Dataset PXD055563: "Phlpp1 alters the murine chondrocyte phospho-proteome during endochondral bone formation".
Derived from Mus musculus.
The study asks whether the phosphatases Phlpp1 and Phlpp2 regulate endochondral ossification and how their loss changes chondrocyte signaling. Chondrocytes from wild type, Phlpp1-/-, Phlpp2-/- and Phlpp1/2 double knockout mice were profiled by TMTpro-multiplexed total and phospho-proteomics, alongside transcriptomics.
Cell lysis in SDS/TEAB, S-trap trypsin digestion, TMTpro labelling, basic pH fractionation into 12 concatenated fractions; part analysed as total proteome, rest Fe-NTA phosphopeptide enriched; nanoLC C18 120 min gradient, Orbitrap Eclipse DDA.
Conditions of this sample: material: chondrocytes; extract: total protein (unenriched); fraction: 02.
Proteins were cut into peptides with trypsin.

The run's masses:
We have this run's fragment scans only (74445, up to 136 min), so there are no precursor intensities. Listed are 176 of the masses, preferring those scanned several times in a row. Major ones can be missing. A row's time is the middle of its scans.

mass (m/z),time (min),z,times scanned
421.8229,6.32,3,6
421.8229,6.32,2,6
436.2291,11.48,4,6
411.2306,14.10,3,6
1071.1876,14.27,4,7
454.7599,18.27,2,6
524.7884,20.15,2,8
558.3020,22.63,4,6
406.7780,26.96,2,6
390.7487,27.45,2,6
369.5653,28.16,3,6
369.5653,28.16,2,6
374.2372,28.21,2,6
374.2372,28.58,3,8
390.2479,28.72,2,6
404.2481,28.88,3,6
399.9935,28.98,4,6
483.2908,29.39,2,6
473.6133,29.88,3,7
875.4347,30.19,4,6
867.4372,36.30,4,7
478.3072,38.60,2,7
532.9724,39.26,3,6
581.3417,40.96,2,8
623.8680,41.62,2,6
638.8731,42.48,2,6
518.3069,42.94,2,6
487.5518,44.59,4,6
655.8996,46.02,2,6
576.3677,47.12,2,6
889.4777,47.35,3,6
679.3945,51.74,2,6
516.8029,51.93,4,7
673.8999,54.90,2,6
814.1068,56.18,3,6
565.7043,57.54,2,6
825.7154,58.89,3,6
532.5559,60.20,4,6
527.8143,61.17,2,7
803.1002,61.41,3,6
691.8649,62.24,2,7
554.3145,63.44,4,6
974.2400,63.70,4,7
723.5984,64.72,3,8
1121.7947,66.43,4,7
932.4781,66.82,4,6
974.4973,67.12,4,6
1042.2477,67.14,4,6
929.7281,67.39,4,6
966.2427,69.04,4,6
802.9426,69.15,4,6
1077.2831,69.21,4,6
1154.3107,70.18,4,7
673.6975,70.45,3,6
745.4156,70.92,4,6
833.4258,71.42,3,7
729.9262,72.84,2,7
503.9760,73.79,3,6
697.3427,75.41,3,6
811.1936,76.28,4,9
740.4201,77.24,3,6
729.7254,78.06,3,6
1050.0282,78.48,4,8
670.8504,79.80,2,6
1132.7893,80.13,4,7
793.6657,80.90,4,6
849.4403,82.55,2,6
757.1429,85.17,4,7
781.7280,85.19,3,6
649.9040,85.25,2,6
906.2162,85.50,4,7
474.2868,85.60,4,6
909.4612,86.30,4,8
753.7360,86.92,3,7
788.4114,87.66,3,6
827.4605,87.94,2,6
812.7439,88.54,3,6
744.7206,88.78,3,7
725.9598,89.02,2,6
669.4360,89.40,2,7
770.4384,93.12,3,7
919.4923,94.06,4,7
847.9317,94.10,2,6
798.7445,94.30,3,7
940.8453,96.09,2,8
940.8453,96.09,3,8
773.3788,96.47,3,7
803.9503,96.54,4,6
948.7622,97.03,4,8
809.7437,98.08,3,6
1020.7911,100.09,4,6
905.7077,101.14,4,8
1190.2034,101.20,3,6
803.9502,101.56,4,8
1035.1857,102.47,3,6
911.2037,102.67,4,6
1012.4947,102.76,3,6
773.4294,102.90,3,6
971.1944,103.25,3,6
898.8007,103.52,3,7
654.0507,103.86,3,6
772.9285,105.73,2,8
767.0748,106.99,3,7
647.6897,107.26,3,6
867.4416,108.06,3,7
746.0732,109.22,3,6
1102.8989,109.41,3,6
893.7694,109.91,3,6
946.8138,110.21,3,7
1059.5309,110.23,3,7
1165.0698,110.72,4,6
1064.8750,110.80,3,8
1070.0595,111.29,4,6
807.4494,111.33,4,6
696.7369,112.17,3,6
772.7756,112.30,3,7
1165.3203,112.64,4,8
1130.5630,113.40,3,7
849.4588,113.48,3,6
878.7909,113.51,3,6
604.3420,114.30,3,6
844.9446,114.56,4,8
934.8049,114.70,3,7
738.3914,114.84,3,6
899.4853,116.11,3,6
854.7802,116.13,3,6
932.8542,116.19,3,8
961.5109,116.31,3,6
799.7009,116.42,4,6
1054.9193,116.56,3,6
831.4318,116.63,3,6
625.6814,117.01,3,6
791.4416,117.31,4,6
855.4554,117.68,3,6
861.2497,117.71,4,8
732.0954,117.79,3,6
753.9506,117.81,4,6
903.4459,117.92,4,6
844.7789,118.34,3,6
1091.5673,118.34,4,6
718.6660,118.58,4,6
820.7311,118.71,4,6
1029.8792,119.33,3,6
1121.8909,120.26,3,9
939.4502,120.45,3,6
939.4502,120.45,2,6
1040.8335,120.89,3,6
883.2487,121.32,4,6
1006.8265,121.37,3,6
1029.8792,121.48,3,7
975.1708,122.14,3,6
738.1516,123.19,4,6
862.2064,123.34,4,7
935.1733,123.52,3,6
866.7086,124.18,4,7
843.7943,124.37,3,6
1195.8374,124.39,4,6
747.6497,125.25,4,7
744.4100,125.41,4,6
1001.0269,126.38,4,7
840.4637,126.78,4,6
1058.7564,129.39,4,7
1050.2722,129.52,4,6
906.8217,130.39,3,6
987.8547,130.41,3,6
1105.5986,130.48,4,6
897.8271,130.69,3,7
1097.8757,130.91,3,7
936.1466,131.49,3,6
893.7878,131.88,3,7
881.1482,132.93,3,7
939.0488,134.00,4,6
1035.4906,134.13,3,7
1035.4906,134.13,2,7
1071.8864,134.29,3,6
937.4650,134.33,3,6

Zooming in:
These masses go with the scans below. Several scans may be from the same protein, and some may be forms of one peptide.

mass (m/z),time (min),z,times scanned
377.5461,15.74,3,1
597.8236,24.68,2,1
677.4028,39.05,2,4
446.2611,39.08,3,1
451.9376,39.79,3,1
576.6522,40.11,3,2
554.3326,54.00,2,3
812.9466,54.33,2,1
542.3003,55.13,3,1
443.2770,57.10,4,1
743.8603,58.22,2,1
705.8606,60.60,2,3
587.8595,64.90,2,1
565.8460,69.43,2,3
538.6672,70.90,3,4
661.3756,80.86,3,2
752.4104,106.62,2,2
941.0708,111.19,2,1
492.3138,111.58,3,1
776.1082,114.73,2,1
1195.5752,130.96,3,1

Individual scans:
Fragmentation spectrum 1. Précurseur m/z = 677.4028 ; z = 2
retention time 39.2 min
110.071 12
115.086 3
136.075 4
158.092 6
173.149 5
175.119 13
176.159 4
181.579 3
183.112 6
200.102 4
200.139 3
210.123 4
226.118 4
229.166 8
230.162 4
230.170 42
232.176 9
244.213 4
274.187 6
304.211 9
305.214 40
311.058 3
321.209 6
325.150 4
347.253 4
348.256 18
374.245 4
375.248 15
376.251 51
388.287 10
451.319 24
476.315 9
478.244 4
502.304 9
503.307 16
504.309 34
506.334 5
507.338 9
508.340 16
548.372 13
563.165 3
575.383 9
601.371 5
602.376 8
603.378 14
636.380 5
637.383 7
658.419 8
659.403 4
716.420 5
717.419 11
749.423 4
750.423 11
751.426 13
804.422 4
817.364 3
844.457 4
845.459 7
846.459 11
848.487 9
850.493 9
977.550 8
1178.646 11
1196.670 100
Putative peptide: (tmtpro)-AQVNEGK(tmtpro)
Estimated probability: 99%
Other possibilities: none in contention
Source protein: Peptidyl-prolyl cis-trans isomerase FKBP10 (Fkbp10, Q61576)
Fragment annotation: 451.32 = y1+ +K(tmtpro); 508.34 = y2+ +G; 637.38 = y3+ +E; 751.43 = y4+ +N; 850.49 = y5+ +V; 376.25 = b1+ +(tmtpro)-A; 504.31 = b2+ +Q; 603.38 = b3+ +V; 717.42 = b4+ +N; 846.46 = b5+ +E; 348.26 = a1+; 476.32 = a2+; 575.38 = a3+; 305.21 = cleaved tag

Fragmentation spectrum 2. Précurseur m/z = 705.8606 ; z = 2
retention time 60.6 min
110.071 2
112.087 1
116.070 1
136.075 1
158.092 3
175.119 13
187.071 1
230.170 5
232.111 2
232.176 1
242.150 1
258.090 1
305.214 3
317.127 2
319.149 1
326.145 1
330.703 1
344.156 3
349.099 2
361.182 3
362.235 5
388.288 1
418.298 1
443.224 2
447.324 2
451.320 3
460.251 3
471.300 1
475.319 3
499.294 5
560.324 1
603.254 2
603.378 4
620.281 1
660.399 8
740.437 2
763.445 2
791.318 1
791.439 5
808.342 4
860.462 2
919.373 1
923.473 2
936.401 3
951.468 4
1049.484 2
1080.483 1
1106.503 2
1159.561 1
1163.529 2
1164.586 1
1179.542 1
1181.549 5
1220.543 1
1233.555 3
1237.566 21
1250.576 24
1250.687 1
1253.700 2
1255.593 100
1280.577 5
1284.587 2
Putative peptide: (tmtpro)-GLQGMC(cam)VGER
Estimated probability: 99%
Other possibilities: none in contention
Source protein: Peptidyl-prolyl cis-trans isomerase FKBP10 (Fkbp10, Q61576)
Fragment annotation: 175.12 = y1+ +R; 361.18 = y3+ +GE; 460.25 = y4+ +V; 620.28 = y5+ +C(cam); 808.34 = y7+ +GM; 936.40 = y8+ +Q; 1049.48 = y9+ +L; 362.24 = b1+ +(tmtpro)-G; 475.32 = b2+ +L; 603.38 = b3+ +Q; 660.40 = b4+ +G; 791.44 = b5+ +M; 951.47 = b6+ +C(cam); 158.09 = y1-NH3+; 344.16 = y3-NH3+; 443.22 = y4-NH3+; 603.25 = y5-NH3+; 791.32 = y7-NH3+; 919.37 = y8-NH3+; 447.32 = a2+; 763.45 = a5+; 923.47 = a6+; 317.13 = internal-QGM; 349.10 = internal-GMC(cam); 112.09 = imm(R-NH3); 305.21 = cleaved tag

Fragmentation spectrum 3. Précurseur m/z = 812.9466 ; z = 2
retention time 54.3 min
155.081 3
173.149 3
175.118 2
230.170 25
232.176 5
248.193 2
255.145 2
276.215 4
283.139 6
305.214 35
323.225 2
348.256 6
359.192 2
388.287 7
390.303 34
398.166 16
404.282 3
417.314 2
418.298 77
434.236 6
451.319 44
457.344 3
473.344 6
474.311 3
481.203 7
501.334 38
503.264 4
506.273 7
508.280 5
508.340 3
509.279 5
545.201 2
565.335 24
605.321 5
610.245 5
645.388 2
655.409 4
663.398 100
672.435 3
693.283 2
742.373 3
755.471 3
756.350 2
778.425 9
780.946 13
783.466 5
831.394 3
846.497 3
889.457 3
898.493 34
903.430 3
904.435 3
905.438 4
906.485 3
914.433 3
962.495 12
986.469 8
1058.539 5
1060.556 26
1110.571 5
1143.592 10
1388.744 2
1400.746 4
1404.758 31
Putative peptide: (tmtpro)-LM(ox)PGQDPDK(tmtpro)
Estimated probability: 99%
Other possibilities: none in contention
Source protein: Peptidyl-prolyl cis-trans isomerase FKBP10 (Fkbp10, Q61576)
Fragment annotation: 451.32 = y1+ +K(tmtpro); 663.40 = y3+ +PD; 778.43 = y4+ +D; 906.49 = y5+ +Q; 1060.56 = y7+ +PG; 418.30 = b1+ +(tmtpro)-L; 565.34 = b2+ +M(ox); 962.50 = b6+; 645.39 = y3-H2O+; 889.46 = y5-NH3+; 1143.59 = y8-CH4SO+; 501.33 = b2-CH4SO+; 655.41 = b4-CH4SO+; 783.47 = b5-CH4SO+; 898.49 = b6-CH4SO+; 1110.57 = b8-CH4SO+; 390.30 = a1+; 780.95 = parent-CH4SO++; 155.08 = internal-PG; 283.14 = internal-PGQ; 398.17 = internal-PGQD; 610.25 = internal-PGQDPD; 305.21 = cleaved tag

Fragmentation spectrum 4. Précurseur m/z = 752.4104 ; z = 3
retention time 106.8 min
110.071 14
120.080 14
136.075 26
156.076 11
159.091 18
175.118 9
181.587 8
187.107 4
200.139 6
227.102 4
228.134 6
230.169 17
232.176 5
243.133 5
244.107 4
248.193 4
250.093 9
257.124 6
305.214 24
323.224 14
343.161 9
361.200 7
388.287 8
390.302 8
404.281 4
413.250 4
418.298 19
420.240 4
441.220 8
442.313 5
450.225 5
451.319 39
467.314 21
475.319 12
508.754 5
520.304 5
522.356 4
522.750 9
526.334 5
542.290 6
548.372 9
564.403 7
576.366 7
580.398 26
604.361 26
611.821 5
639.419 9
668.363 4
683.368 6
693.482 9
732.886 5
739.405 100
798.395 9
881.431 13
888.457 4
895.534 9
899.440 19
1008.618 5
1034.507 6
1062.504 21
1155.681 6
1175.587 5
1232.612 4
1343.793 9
Putative peptide: none found

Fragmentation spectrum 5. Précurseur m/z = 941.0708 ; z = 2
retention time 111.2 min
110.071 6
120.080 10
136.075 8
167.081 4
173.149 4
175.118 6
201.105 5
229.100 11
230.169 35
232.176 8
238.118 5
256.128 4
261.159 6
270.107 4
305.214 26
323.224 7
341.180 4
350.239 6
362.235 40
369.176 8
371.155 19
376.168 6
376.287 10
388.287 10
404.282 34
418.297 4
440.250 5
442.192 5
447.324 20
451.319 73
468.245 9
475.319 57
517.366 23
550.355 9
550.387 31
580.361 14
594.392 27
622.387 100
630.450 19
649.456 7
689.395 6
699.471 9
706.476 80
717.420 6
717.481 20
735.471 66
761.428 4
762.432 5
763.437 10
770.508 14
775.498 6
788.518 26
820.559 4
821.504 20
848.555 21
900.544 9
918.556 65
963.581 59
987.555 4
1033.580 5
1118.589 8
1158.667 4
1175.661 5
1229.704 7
Putative peptide: (tmtpro)-GLFIIDPN(deam)GVVK(tmtpro)
Estimated probability: 99%
Other possibilities: none in contention
Source protein: Thioredoxin-dependent peroxide reductase, mitochondrial (Prdx3, P20108)
Fragment annotation: 451.32 = y1+ +K(tmtpro); 550.39 = y2+ +V; 649.46 = y3+ +V; 706.48 = y4+ +G; 821.50 = y5+ +N(deam); 918.56 = y6+ +P; 1033.58 = y7+ +D; 362.24 = b1+ +(tmtpro)-G; 475.32 = b2+ +L; 622.39 = b3+ +F; 735.47 = b4+ +I; 848.56 = b5+ +I; 963.58 = b6+ +D; 1175.66 = b8+ +PN(deam); 447.32 = a2+; 594.39 = a3+; 820.56 = a5+; 261.16 = internal-LF; 270.11 = internal-PN(deam)G; 369.18 = internal-PN(deam)GV; 468.25 = internal-PN(deam)GVV; 120.08 = imm(F); 305.21 = cleaved tag

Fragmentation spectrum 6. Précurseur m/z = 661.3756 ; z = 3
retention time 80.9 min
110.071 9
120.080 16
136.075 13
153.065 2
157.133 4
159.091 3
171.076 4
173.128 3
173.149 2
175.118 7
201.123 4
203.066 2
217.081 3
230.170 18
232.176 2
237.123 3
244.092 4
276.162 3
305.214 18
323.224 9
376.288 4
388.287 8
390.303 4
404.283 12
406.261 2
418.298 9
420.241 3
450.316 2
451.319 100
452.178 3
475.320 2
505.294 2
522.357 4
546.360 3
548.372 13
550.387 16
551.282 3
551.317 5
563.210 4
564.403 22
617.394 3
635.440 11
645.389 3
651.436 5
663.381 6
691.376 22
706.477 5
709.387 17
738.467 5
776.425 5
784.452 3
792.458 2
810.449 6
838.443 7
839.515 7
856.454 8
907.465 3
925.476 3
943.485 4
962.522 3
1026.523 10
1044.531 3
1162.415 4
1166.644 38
Putative peptide: (tmtpro)-VM(ox)GTFSTVTSTVK(tmtpro)
Estimated probability: 99%
Other possibilities: none in contention
Source protein: Signal recognition particle receptor subunit alpha (Srpra, Q9DBG7)
Fragment annotation: 451.32 = y1+ +K(tmtpro); 550.39 = y2+ +V; 651.44 = y3+ +T; 738.47 = y4+ +S; 839.52 = y5+ +T; 404.28 = b1+ +(tmtpro)-V; 551.32 = b2+ +M(ox); 709.39 = b4+ +GT; 856.45 = b5+ +F; 943.49 = b6+ +S; 1044.53 = b7+ +T; 645.39 = b4-CH4SO+; 691.38 = b4-H2O+; 792.46 = b5-CH4SO+; 838.44 = b5-H2O+; 925.48 = b6-H2O+; 1026.52 = b7-H2O+; 376.29 = a1+; 173.13 = internal-TV-CO; 201.12 = internal-TV; 120.08 = imm(F); 305.21 = cleaved tag

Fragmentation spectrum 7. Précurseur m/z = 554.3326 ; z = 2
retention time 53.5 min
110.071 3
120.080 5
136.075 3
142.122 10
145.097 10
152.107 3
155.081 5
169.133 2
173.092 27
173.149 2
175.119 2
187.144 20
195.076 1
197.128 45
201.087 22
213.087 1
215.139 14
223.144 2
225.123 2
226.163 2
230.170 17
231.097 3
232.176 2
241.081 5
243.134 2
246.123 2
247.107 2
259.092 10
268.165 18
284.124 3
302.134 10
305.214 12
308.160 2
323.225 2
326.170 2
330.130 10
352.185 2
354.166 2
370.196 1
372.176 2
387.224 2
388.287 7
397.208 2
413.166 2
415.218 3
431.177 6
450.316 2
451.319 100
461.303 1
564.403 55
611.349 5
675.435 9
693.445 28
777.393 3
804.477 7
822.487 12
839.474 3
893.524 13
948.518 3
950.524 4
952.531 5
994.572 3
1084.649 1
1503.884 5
Putative peptide: ITAEELK(tmtpro)
Estimated probability: 70%
Other possibilities: LTAEELK(tmtpro) [25%]
The sequence fits with Ile and with Leu.
Source protein: Peptidyl-prolyl cis-trans isomerase FKBP10 (Fkbp10, Q61576) (or a close relative)
Fragment annotation (first sequence): 451.32 = y1+ +K(tmtpro); 564.40 = y2+ +L; 693.45 = y3+ +E; 822.49 = y4+ +E; 893.52 = y5+ +A; 994.57 = y6+ +T; 215.14 = b2+ +IT; 415.22 = b4+ +AE; 675.44 = y3-H2O+; 804.48 = y4-H2O+; 197.13 = b2-H2O+; 268.17 = b3-H2O+; 397.21 = b4-H2O+; 187.14 = a2+; 387.22 = a4+; 145.10 = internal-TA-CO; 155.08 = internal-TA-H2O; 173.09 = internal-TA; 201.09 = internal-AE; 225.12 = internal-EL-H2O; 231.10 = internal-EE-CO; 241.08 = internal-EE-H2O; 243.13 = internal-EL; 259.09 = internal-EE; 284.12 = internal-TAE-H2O; 302.13 = internal-TAE; 330.13 = internal-AEE; 354.17 = internal-EEL-H2O; 372.18 = internal-EEL; 431.18 = internal-TAEE; 305.21 = cleaved tag

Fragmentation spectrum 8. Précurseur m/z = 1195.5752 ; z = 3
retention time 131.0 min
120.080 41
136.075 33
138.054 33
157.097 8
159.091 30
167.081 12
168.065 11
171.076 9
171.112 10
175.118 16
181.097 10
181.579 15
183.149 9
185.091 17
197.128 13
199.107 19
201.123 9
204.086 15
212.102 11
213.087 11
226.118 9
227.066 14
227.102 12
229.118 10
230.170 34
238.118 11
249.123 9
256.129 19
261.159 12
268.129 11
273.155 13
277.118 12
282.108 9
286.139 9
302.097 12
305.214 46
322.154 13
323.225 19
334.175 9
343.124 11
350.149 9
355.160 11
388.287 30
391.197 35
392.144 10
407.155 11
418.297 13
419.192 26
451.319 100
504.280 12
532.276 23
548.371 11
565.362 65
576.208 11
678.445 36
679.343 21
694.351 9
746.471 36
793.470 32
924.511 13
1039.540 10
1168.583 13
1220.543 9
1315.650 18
Putative peptide: EDGLPTGYLFVWYQDPSTSLFEDMDLNK(tmtpro)
Estimated probability: 90%
Other possibilities: none in contention
Source protein: Peptidyl-prolyl cis-trans isomerase FKBP10 (Fkbp10, Q61576)
Fragment annotation: 451.32 = y1+ +K(tmtpro); 565.36 = y2+ +N; 678.45 = y3+ +L; 793.47 = y4+ +D; 924.51 = y5+ +M; 1039.54 = y6+ +D; 1168.58 = y7+ +E; 1315.65 = y8+ +F; 302.10 = b3+ +EDG; 227.07 = b2-H2O+; 238.12 = internal-PTG-H2O; 256.13 = internal-PTG; 286.14 = internal-DGL; 334.18 = internal-GYL; 392.14 = internal-FED; 407.16 = internal-YQD; 419.19 = internal-PTGY; 532.28 = internal-PTGYL; 679.34 = internal-PTGYLF; 120.08 = imm(F); 136.08 = imm(Y); 159.09 = imm(W); 305.21 = cleaved tag

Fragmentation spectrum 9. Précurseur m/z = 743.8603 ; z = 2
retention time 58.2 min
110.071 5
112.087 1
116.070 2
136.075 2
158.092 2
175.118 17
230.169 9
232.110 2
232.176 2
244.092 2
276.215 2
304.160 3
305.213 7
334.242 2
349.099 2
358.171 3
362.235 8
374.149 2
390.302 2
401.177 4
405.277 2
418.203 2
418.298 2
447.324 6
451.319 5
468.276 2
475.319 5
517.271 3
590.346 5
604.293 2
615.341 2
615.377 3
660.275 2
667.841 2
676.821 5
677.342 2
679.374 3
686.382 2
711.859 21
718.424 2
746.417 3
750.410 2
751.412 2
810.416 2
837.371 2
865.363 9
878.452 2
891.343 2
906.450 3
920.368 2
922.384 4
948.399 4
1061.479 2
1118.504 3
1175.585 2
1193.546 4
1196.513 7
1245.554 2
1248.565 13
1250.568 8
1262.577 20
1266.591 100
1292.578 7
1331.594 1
Putative peptide: (tmtpro)-GLM(ox)GMC(cam)VNER
Estimated probability: 99%
Other possibilities: none in contention
Source protein: Peptidyl-prolyl cis-trans isomerase FKBP10 (Fkbp10, Q61576)
Fragment annotation: 175.12 = y1+ +R; 304.16 = y2+ +E; 418.20 = y3+ +N; 517.27 = y4+ +V; 865.36 = y7+ +GMC(cam); 362.24 = b1+ +(tmtpro)-G; 475.32 = b2+ +L; 679.37 = b4+ +M(ox)G; 810.42 = b5+ +M; 158.09 = y1-NH3+; 401.18 = y3-NH3+; 660.28 = y5-NH3+; 948.40 = y8-CH4SO+; 1061.48 = y9-CH4SO+; 615.38 = b4-CH4SO+; 746.42 = b5-CH4SO+; 906.45 = b6-CH4SO+; 334.24 = a1+; 447.32 = a2+; 711.86 = parent-CH4SO++; 112.09 = imm(R-NH3); 305.21 = cleaved tag

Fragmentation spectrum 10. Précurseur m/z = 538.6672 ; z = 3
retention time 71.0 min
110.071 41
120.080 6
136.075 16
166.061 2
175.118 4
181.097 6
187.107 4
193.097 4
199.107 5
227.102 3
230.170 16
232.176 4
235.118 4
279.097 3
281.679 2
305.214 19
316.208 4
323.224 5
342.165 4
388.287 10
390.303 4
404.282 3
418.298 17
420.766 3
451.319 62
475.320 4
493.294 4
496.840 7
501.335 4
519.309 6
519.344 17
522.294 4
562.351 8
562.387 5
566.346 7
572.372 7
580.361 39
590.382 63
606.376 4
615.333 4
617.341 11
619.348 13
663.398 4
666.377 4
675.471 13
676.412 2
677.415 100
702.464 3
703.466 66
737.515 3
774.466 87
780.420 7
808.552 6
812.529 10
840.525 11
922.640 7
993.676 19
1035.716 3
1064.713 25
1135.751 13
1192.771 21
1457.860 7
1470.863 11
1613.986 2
Putative peptide: (tmtpro)-LTALHPPEK(tmtpro)
Estimated probability: 99%
Other possibilities: none in contention
Source protein: Signal recognition particle receptor subunit alpha (Srpra, Q9DBG7)
Fragment annotation: 451.32 = y1+ +K(tmtpro); 580.36 = y2+ +E; 677.42 = y3+ +P; 774.47 = y4+ +P; 418.30 = b1+ +(tmtpro)-L; 519.34 = b2+ +T; 590.38 = b3+ +A; 703.47 = b4+ +L; 840.53 = b5+ +H; 420.77 = b5++; 562.35 = y2-H2O+; 281.68 = y2-H2O++; 501.34 = b2-H2O+; 572.37 = b3-H2O+; 390.30 = a1+; 562.39 = a3+; 675.47 = a4+; 812.53 = a5+; 1613.99 = parent+; 199.11 = internal-PE-CO; 227.10 = internal-PE; 235.12 = internal-HP; 110.07 = imm(H); 305.21 = cleaved tag

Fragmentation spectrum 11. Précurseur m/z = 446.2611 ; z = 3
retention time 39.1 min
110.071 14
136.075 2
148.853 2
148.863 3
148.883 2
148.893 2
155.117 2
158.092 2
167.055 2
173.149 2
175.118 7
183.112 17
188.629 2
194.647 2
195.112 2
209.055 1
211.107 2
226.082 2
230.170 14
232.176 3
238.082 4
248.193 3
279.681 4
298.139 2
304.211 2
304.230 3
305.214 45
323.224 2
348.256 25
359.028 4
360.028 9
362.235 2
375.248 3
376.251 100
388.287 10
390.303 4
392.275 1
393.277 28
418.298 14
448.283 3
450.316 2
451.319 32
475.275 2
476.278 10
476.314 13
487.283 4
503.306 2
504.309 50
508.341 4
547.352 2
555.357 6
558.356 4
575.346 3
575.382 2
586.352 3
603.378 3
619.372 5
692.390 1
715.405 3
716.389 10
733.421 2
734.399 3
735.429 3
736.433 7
Relative to scan 1, this peptide measures about 17.03 Da lighter. Recurring here: scan 1's b1+, b2+, b3+, y1+ and y2+. Shifted by that mass: that scan's y4+ to 734.40.
Putative peptide: (tmtpro)-AQVN(-nh3)EGK(tmtpro)
Estimated probability: 60%
Other possibilities: none in contention
Source protein: Peptidyl-prolyl cis-trans isomerase FKBP10 (Fkbp10, Q61576), if the peptide is right
Fragment annotation: 451.32 = y1+ +K(tmtpro); 508.34 = y2+ +G; 734.40 = y4+ +N(-nh3)E; 376.25 = b1+ +(tmtpro)-A; 504.31 = b2+ +Q; 603.38 = b3+ +V; 619.37 = y3-H2O+; 716.39 = y4-H2O+; 487.28 = b2-NH3+; 586.35 = b3-NH3+; 348.26 = a1+; 476.31 = a2+; 575.38 = a3+; 305.21 = cleaved tag

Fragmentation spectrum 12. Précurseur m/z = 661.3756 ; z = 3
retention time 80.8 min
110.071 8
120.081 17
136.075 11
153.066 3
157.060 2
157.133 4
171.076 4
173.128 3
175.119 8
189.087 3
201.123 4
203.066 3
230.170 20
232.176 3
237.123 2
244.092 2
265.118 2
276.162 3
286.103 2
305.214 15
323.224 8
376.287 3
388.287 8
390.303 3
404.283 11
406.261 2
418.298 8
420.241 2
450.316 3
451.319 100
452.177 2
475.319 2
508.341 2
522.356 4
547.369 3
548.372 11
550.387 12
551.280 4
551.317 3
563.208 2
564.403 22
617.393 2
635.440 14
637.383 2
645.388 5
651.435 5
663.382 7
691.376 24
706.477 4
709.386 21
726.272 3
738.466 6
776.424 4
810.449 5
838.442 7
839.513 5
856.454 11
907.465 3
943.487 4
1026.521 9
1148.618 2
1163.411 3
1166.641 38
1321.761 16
The same precursor as scan 6 and at about the same time. The peaks in common include that scan's b4+, b5+, b6+, y1+, y2+, y3+, y4+ and y5+.
Putative peptide: (tmtpro)-VM(ox)GTFSTVTSTVK(tmtpro)
Estimated probability: 99%
Other possibilities: none in contention
Source protein: Signal recognition particle receptor subunit alpha (Srpra, Q9DBG7)
Fragment annotation: 451.32 = y1+ +K(tmtpro); 550.39 = y2+ +V; 651.44 = y3+ +T; 738.47 = y4+ +S; 839.51 = y5+ +T; 404.28 = b1+ +(tmtpro)-V; 551.32 = b2+ +M(ox); 709.39 = b4+ +GT; 856.45 = b5+ +F; 943.49 = b6+ +S; 645.39 = b4-CH4SO+; 691.38 = b4-H2O+; 838.44 = b5-H2O+; 1026.52 = b7-H2O+; 376.29 = a1+; 171.08 = internal-ST-H2O; 173.13 = internal-TV-CO; 189.09 = internal-ST; 201.12 = internal-TV; 120.08 = imm(F); 305.21 = cleaved tag

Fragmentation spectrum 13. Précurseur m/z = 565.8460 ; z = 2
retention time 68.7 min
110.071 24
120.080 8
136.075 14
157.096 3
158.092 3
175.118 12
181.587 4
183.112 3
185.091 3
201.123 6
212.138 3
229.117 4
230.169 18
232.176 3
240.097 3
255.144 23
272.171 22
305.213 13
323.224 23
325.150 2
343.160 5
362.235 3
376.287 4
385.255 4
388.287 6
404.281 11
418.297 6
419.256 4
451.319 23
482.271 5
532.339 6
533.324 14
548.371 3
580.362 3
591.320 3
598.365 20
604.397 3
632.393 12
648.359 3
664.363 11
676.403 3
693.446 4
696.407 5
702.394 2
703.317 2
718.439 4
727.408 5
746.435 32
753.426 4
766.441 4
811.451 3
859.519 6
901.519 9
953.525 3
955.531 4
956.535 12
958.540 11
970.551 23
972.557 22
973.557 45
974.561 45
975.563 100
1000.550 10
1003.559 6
Putative peptide: (tmtpro)-VEVNIPR
Estimated probability: 99%
Other possibilities: none in contention
Source protein: Protein pelota homolog (Pelo, Q80X73)
Fragment annotation: 175.12 = y1+ +R; 272.17 = y2+ +P; 385.26 = y3+ +I; 598.37 = y5+ +VN; 727.41 = y6+ +E; 404.28 = b1+ +(tmtpro)-V; 533.32 = b2+ +E; 632.39 = b3+ +V; 746.44 = b4+ +N; 859.52 = b5+ +I; 158.09 = y1-NH3+; 255.14 = y2-NH3+; 482.27 = y4-NH3+; 376.29 = a1+; 604.40 = a3+; 718.44 = a4+; 325.15 = internal-EVN-H2O; 343.16 = internal-EVN; 305.21 = cleaved tag

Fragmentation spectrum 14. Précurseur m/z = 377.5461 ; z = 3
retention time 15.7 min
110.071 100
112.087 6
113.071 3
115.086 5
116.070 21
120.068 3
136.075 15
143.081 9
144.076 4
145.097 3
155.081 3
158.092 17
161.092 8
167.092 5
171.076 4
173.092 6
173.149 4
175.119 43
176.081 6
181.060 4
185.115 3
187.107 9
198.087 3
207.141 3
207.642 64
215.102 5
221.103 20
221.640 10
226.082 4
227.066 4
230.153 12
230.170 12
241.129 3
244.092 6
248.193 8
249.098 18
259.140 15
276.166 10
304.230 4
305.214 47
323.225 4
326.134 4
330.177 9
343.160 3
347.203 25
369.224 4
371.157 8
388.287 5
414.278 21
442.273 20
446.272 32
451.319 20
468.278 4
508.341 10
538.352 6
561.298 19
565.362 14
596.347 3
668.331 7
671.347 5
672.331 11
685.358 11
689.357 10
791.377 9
Putative peptide: (tmtpro)-HQDVATR
Estimated probability: 99%
Other possibilities: none in contention
Source protein: Protein pelota homolog (Pelo, Q80X73)
Fragment annotation: 175.12 = y1+ +R; 276.17 = y2+ +T; 347.20 = y3+ +A; 446.27 = y4+ +V; 561.30 = y5+ +D; 689.36 = y6+ +Q; 442.27 = b1+ +(tmtpro)-H; 221.64 = b1++; 685.36 = b3+ +QD; 158.09 = y1-NH3+; 259.14 = y2-NH3+; 330.18 = y3-NH3+; 671.35 = y6-H2O+; 672.33 = y6-NH3+; 668.33 = b3-NH3+; 414.28 = a1+; 145.10 = internal-AT-CO; 155.08 = internal-AT-H2O; 173.09 = internal-AT; 187.11 = internal-DV-CO; 215.10 = internal-DV; 244.09 = internal-QD; 343.16 = internal-QDV; 110.07 = imm(H); 112.09 = imm(R-NH3); 305.21 = cleaved tag

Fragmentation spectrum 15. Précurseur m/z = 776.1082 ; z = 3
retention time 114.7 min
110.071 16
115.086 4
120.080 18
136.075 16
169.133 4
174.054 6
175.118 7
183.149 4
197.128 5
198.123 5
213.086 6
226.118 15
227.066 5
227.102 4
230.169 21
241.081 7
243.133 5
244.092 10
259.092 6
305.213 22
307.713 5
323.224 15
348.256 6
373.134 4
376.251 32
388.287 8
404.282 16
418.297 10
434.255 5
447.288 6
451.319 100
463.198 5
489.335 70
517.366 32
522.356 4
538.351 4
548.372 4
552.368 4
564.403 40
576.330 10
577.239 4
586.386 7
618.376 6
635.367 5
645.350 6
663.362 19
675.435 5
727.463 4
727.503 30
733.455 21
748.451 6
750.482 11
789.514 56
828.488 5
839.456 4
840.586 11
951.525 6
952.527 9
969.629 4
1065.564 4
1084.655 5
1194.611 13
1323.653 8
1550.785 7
Putative peptide: (tmtpro)-VLPLLEDQEEEYLK(tmtpro)
Estimated probability: 99%
Other possibilities: none in contention
Source protein: Condensin-2 complex subunit G2 (Ncapg2, Q6DFV1)
Fragment annotation: 451.32 = y1+ +K(tmtpro); 564.40 = y2+ +L; 727.46 = y3+ +Y; 404.28 = b1+ +(tmtpro)-V; 517.37 = b2+ +L; 727.50 = b4+ +PL; 840.59 = b5+ +L; 969.63 = b6+ +E; 1084.66 = b7+ +D; 373.13 = internal-EDQ; 136.08 = imm(Y); 305.21 = cleaved tag

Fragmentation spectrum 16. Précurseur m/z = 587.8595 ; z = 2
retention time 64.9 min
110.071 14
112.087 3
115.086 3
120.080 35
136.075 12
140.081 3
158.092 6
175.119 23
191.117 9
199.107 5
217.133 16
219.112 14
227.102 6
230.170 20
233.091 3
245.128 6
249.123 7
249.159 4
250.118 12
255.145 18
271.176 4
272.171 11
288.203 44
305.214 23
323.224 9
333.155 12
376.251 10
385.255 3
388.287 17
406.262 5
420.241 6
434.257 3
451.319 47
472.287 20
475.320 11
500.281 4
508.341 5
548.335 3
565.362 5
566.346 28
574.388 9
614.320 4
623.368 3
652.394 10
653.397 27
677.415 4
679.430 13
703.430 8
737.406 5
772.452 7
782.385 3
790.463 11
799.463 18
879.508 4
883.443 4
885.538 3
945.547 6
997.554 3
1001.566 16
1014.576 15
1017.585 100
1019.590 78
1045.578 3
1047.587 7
Putative peptide: (tmtpro)-AVVESLPR
Estimated probability: 99%
Other possibilities: none in contention
Source protein: E3 ubiquitin-protein ligase RNF181 (Rnf181, Q9CY62)
Fragment annotation: 175.12 = y1+ +R; 272.17 = y2+ +P; 385.26 = y3+ +L; 472.29 = y4+ +S; 799.46 = y7+ +VVE; 376.25 = b1+ +(tmtpro)-A; 475.32 = b2+ +V; 574.39 = b3+ +V; 703.43 = b4+ +E; 790.46 = b5+ +S; 158.09 = y1-NH3+; 255.15 = y2-NH3+; 772.45 = b5-H2O+; 885.54 = b6-H2O+; 112.09 = imm(R-NH3); 305.21 = cleaved tag

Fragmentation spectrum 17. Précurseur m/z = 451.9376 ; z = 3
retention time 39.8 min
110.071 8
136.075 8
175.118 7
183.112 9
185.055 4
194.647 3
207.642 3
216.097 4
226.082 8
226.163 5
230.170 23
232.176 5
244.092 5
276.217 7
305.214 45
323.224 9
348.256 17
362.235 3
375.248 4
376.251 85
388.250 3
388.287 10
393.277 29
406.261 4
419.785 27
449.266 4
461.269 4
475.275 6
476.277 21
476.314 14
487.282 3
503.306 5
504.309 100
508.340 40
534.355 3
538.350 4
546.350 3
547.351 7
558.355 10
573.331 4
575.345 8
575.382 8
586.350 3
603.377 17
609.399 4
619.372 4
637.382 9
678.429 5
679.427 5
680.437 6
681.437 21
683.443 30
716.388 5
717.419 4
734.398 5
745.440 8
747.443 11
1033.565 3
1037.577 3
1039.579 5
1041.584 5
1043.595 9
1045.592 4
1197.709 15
Same neutral mass as scan 1, at another charge. The peaks in common include that scan's b1+, b2+, b3+, b4+, y2+ and y3+.
Putative peptide: (tmtpro)-AQVNEGK(tmtpro)
Estimated probability: 99%
Other possibilities: none in contention
Source protein: Peptidyl-prolyl cis-trans isomerase FKBP10 (Fkbp10, Q61576)
Fragment annotation: 226.16 = y1++ +K(tmtpro); 508.34 = y2+ +G; 637.38 = y3+ +E; 376.25 = b1+ +(tmtpro)-A; 504.31 = b2+ +Q; 603.38 = b3+ +V; 717.42 = b4+ +N; 619.37 = y3-H2O+; 734.40 = y4-NH3+; 487.28 = b2-NH3+; 586.35 = b3-NH3+; 348.26 = a1+; 476.31 = a2+; 575.38 = a3+; 216.10 = internal-NE-CO; 226.08 = internal-NE-H2O; 244.09 = internal-NE; 305.21 = cleaved tag

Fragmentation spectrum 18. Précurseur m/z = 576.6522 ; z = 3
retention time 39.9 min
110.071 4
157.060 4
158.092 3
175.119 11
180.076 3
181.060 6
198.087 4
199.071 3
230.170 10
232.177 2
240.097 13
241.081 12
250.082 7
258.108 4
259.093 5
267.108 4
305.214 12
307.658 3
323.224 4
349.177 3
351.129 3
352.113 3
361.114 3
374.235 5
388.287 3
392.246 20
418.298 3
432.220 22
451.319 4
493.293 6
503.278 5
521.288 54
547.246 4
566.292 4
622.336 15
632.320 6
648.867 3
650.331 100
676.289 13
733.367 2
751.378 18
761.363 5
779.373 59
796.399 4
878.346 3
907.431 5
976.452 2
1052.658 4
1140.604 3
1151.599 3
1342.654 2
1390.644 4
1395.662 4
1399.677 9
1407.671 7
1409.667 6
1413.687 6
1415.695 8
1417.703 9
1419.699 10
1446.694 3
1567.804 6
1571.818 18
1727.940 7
Putative peptide: (tmtpro)-LK(tmtpro)SDEDQER
Estimated probability: 90%
Other possibilities: none in contention
Source protein: Peptidyl-prolyl cis-trans isomerase FKBP10 (Fkbp10, Q61576)
Fragment annotation: 175.12 = y1+ +R; 432.22 = y3+ +QE; 547.25 = y4+ +D; 676.29 = y5+ +E; 878.35 = y7+ +SD; 418.30 = b1+ +(tmtpro)-L; 1052.66 = b4+ +K(tmtpro)SD; 648.87 = b6++ +ED; 158.09 = y1-NH3+; 1727.94 = parent+; 305.21 = cleaved tag

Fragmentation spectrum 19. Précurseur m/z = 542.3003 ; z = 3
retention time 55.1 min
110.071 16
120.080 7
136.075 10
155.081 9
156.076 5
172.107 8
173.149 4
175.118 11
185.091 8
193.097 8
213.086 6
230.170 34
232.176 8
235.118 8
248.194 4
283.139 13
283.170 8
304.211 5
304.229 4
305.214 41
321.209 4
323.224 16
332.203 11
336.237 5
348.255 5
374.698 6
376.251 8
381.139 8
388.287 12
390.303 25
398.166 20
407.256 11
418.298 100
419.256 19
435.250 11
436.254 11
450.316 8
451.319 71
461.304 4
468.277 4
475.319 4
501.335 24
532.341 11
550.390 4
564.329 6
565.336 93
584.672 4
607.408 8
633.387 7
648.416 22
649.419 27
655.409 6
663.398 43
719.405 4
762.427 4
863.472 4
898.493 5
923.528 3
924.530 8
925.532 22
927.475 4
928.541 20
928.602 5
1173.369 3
The same neutral mass as scan 3, in a different charge state. Shared peaks include scan 3's b1+, b2+, y1+ and y3+.
Putative peptide: (tmtpro)-LM(ox)PGQDPDK(tmtpro)
Estimated probability: 95%
Other possibilities: none in contention
Source protein: Peptidyl-prolyl cis-trans isomerase FKBP10 (Fkbp10, Q61576)
Fragment annotation: 451.32 = y1+ +K(tmtpro); 663.40 = y3+ +PD; 332.20 = y3++; 418.30 = b1+ +(tmtpro)-L; 565.34 = b2+ +M(ox); 719.41 = b4+ +PG; 501.34 = b2-CH4SO+; 655.41 = b4-CH4SO+; 898.49 = b6-CH4SO+; 390.30 = a1+; 283.14 = internal-PGQ; 398.17 = internal-PGQD; 305.21 = cleaved tag

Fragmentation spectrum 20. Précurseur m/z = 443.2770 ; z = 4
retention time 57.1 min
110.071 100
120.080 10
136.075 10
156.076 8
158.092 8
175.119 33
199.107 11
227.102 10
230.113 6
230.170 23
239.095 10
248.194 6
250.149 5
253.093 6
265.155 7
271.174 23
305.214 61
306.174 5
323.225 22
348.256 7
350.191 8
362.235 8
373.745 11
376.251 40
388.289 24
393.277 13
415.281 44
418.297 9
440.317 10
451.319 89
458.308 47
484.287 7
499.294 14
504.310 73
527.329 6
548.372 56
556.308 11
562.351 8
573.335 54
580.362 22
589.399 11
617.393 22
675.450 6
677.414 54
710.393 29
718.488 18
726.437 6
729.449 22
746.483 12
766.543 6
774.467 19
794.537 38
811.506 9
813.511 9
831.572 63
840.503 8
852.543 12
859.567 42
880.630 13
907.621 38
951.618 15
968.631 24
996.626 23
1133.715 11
Compared with scan 10, the neutral mass is about 156.10 Da heavier. Shared peaks include that scan's y1+, y2+, y3+ and y4+. Shifted by that mass: that scan's b2+ to 675.45 (b3+ here), b3+ to 746.48 (b4+ here), b4+ to 859.57 (b5+ here), b5+ to 996.63 (b6+ here).
Putative peptide: (tmtpro)-RLTALHPPEK(tmtpro)
Estimated probability: 98%
Other possibilities: none in contention
Source protein: Signal recognition particle receptor subunit alpha (Srpra, Q9DBG7)
Fragment annotation: 451.32 = y1+ +K(tmtpro); 580.36 = y2+ +E; 677.41 = y3+ +P; 774.47 = y4+ +P; 675.45 = b3+ +(tmtpro)-RLT; 746.48 = b4+ +A; 373.75 = b4++; 859.57 = b5+ +L; 996.63 = b6+ +H; 562.35 = y2-H2O+; 718.49 = a4+; 831.57 = a5+; 968.63 = a6+; 110.07 = imm(H); 305.21 = cleaved tag

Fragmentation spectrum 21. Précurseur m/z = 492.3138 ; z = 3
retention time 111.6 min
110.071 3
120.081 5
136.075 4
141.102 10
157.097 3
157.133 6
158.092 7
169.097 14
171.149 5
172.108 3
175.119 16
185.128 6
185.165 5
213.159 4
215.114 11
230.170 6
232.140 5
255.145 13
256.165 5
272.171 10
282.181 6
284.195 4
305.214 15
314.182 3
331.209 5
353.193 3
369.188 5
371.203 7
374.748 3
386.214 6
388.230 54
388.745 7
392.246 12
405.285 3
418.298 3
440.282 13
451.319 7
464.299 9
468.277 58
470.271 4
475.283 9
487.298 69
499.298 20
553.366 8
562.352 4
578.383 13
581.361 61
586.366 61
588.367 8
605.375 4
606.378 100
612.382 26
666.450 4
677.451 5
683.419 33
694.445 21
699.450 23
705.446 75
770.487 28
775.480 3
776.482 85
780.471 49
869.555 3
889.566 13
Putative peptide: (tmtpro)-STLVAIVVGVGR
Estimated probability: 99%
Other possibilities: none in contention
Source protein: Peptidyl-prolyl cis-trans isomerase FKBP10 (Fkbp10, Q61576)
Fragment annotation: 175.12 = y1+ +R; 232.14 = y2+ +G; 331.21 = y3+ +V; 388.23 = y4+ +G; 487.30 = y5+ +V; 586.37 = y6+ +V; 699.45 = y7+ +I; 770.49 = y8+ +A; 869.56 = y9+ +V; 392.25 = b1+ +(tmtpro)-S; 606.38 = b3+ +TL; 705.45 = b4+ +V; 776.48 = b5+ +A; 889.57 = b6+ +I; 158.09 = y1-NH3+; 215.11 = y2-NH3+; 314.18 = y3-NH3+; 371.20 = y4-NH3+; 470.27 = y5-NH3+; 475.28 = b2-H2O+; 588.37 = b3-H2O+; 578.38 = a3+; 677.45 = a4+; 157.10 = internal-VG; 157.13 = internal-AI-CO; 185.13 = internal-AI; 185.17 = internal-LV-CO; 213.16 = internal-LV; 256.17 = internal-VVG; 284.20 = internal-LVA; 305.21 = cleaved tag

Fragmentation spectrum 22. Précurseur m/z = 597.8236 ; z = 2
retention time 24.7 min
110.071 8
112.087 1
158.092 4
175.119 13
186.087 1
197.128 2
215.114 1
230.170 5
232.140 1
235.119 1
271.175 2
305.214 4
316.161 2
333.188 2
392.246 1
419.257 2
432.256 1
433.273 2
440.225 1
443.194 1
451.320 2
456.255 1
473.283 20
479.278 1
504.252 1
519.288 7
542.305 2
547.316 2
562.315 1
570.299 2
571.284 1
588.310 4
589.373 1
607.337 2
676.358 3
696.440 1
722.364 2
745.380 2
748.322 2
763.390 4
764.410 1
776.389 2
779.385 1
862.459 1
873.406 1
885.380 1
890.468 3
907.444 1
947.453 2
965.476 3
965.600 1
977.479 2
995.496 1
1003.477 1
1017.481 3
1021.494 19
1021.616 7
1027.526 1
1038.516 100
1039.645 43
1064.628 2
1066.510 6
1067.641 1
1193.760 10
Putative peptide: (tmtpro)-NQESVTGR
Estimated probability: 90%
Other possibilities: none in contention
Source protein: Condensin-2 complex subunit G2 (Ncapg2, Q6DFV1)
Fragment annotation: 175.12 = y1+ +R; 232.14 = y2+ +G; 333.19 = y3+ +T; 432.26 = y4+ +V; 519.29 = y5+ +S; 776.39 = y7+ +QE; 419.26 = b1+ +(tmtpro)-N; 547.32 = b2+ +Q; 676.36 = b3+ +E; 763.39 = b4+ +S; 862.46 = b5+ +V; 158.09 = y1-NH3+; 215.11 = y2-NH3+; 316.16 = y3-NH3+; 745.38 = b4-H2O+; 112.09 = imm(R-NH3); 305.21 = cleaved tag

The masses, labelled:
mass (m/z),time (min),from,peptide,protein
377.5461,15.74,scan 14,(tmtpro)-HQDVATR,Pelo
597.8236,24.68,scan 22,(tmtpro)-NQESVTGR,Ncapg2
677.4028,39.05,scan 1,(tmtpro)-AQVNEGK(tmtpro),Fkbp10
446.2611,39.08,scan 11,(tmtpro)-AQVN(-nh3)EGK(tmtpro) (uncertain),"Fkbp10, if the peptide is right"
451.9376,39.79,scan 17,(tmtpro)-AQVNEGK(tmtpro),Fkbp10
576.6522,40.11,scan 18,(tmtpro)-LK(tmtpro)SDEDQER,Fkbp10
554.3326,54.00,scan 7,ITAEELK(tmtpro) (I or L uncertain),Fkbp10 (or a close relative)
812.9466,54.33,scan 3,(tmtpro)-LM(ox)PGQDPDK(tmtpro),Fkbp10
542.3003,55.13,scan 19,(tmtpro)-LM(ox)PGQDPDK(tmtpro),Fkbp10
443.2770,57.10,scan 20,(tmtpro)-RLTALHPPEK(tmtpro),Srpra
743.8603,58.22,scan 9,(tmtpro)-GLM(ox)GMC(cam)VNER,Fkbp10
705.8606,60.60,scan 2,(tmtpro)-GLQGMC(cam)VGER,Fkbp10
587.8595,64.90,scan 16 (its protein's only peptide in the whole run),(tmtpro)-AVVESLPR,Rnf181 (rests on one peptide)
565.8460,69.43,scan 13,(tmtpro)-VEVNIPR,Pelo
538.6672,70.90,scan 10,(tmtpro)-LTALHPPEK(tmtpro),Srpra
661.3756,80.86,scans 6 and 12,(tmtpro)-VM(ox)GTFSTVTSTVK(tmtpro),Srpra
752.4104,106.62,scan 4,unknown,-
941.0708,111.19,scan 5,(tmtpro)-GLFIIDPN(deam)GVVK(tmtpro),Prdx3
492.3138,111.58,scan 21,(tmtpro)-STLVAIVVGVGR,Fkbp10
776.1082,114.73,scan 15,(tmtpro)-VLPLLEDQEEEYLK(tmtpro),Ncapg2
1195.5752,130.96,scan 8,EDGLPTGYLFVWYQDPSTSLFEDMDLNK(tmtpro),Fkbp10

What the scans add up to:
- Scans 1, 2, 3, 7, 8, 9, 17, 18, 19 and 21: 8 peptides of Peptidyl-prolyl cis-trans isomerase FKBP10 (Fkbp10, Q61576). These scans cover residues 85-96, 104-113, 441-450, 485-512, 527-533, 536-544 and 561-576 of its 581 residues. 1 of the peptides could also come from a close relative. Scan 11 may belong here too.
- Scans 6, 10, 12 and 20: 3 peptides of Signal recognition particle receptor subunit alpha (Srpra, Q9DBG7). These scans cover residues 372-384 and 469-478 of its 636 residues.
- Scans 13 and 14: 2 peptides of Protein pelota homolog (Pelo, Q80X73). These scans cover residues 163-169 and 320-326 of its 385 residues.
- Scans 15 and 22: 2 peptides of Condensin-2 complex subunit G2 (Ncapg2, Q6DFV1). These scans cover residues 692-699 and 853-866 of its 1138 residues.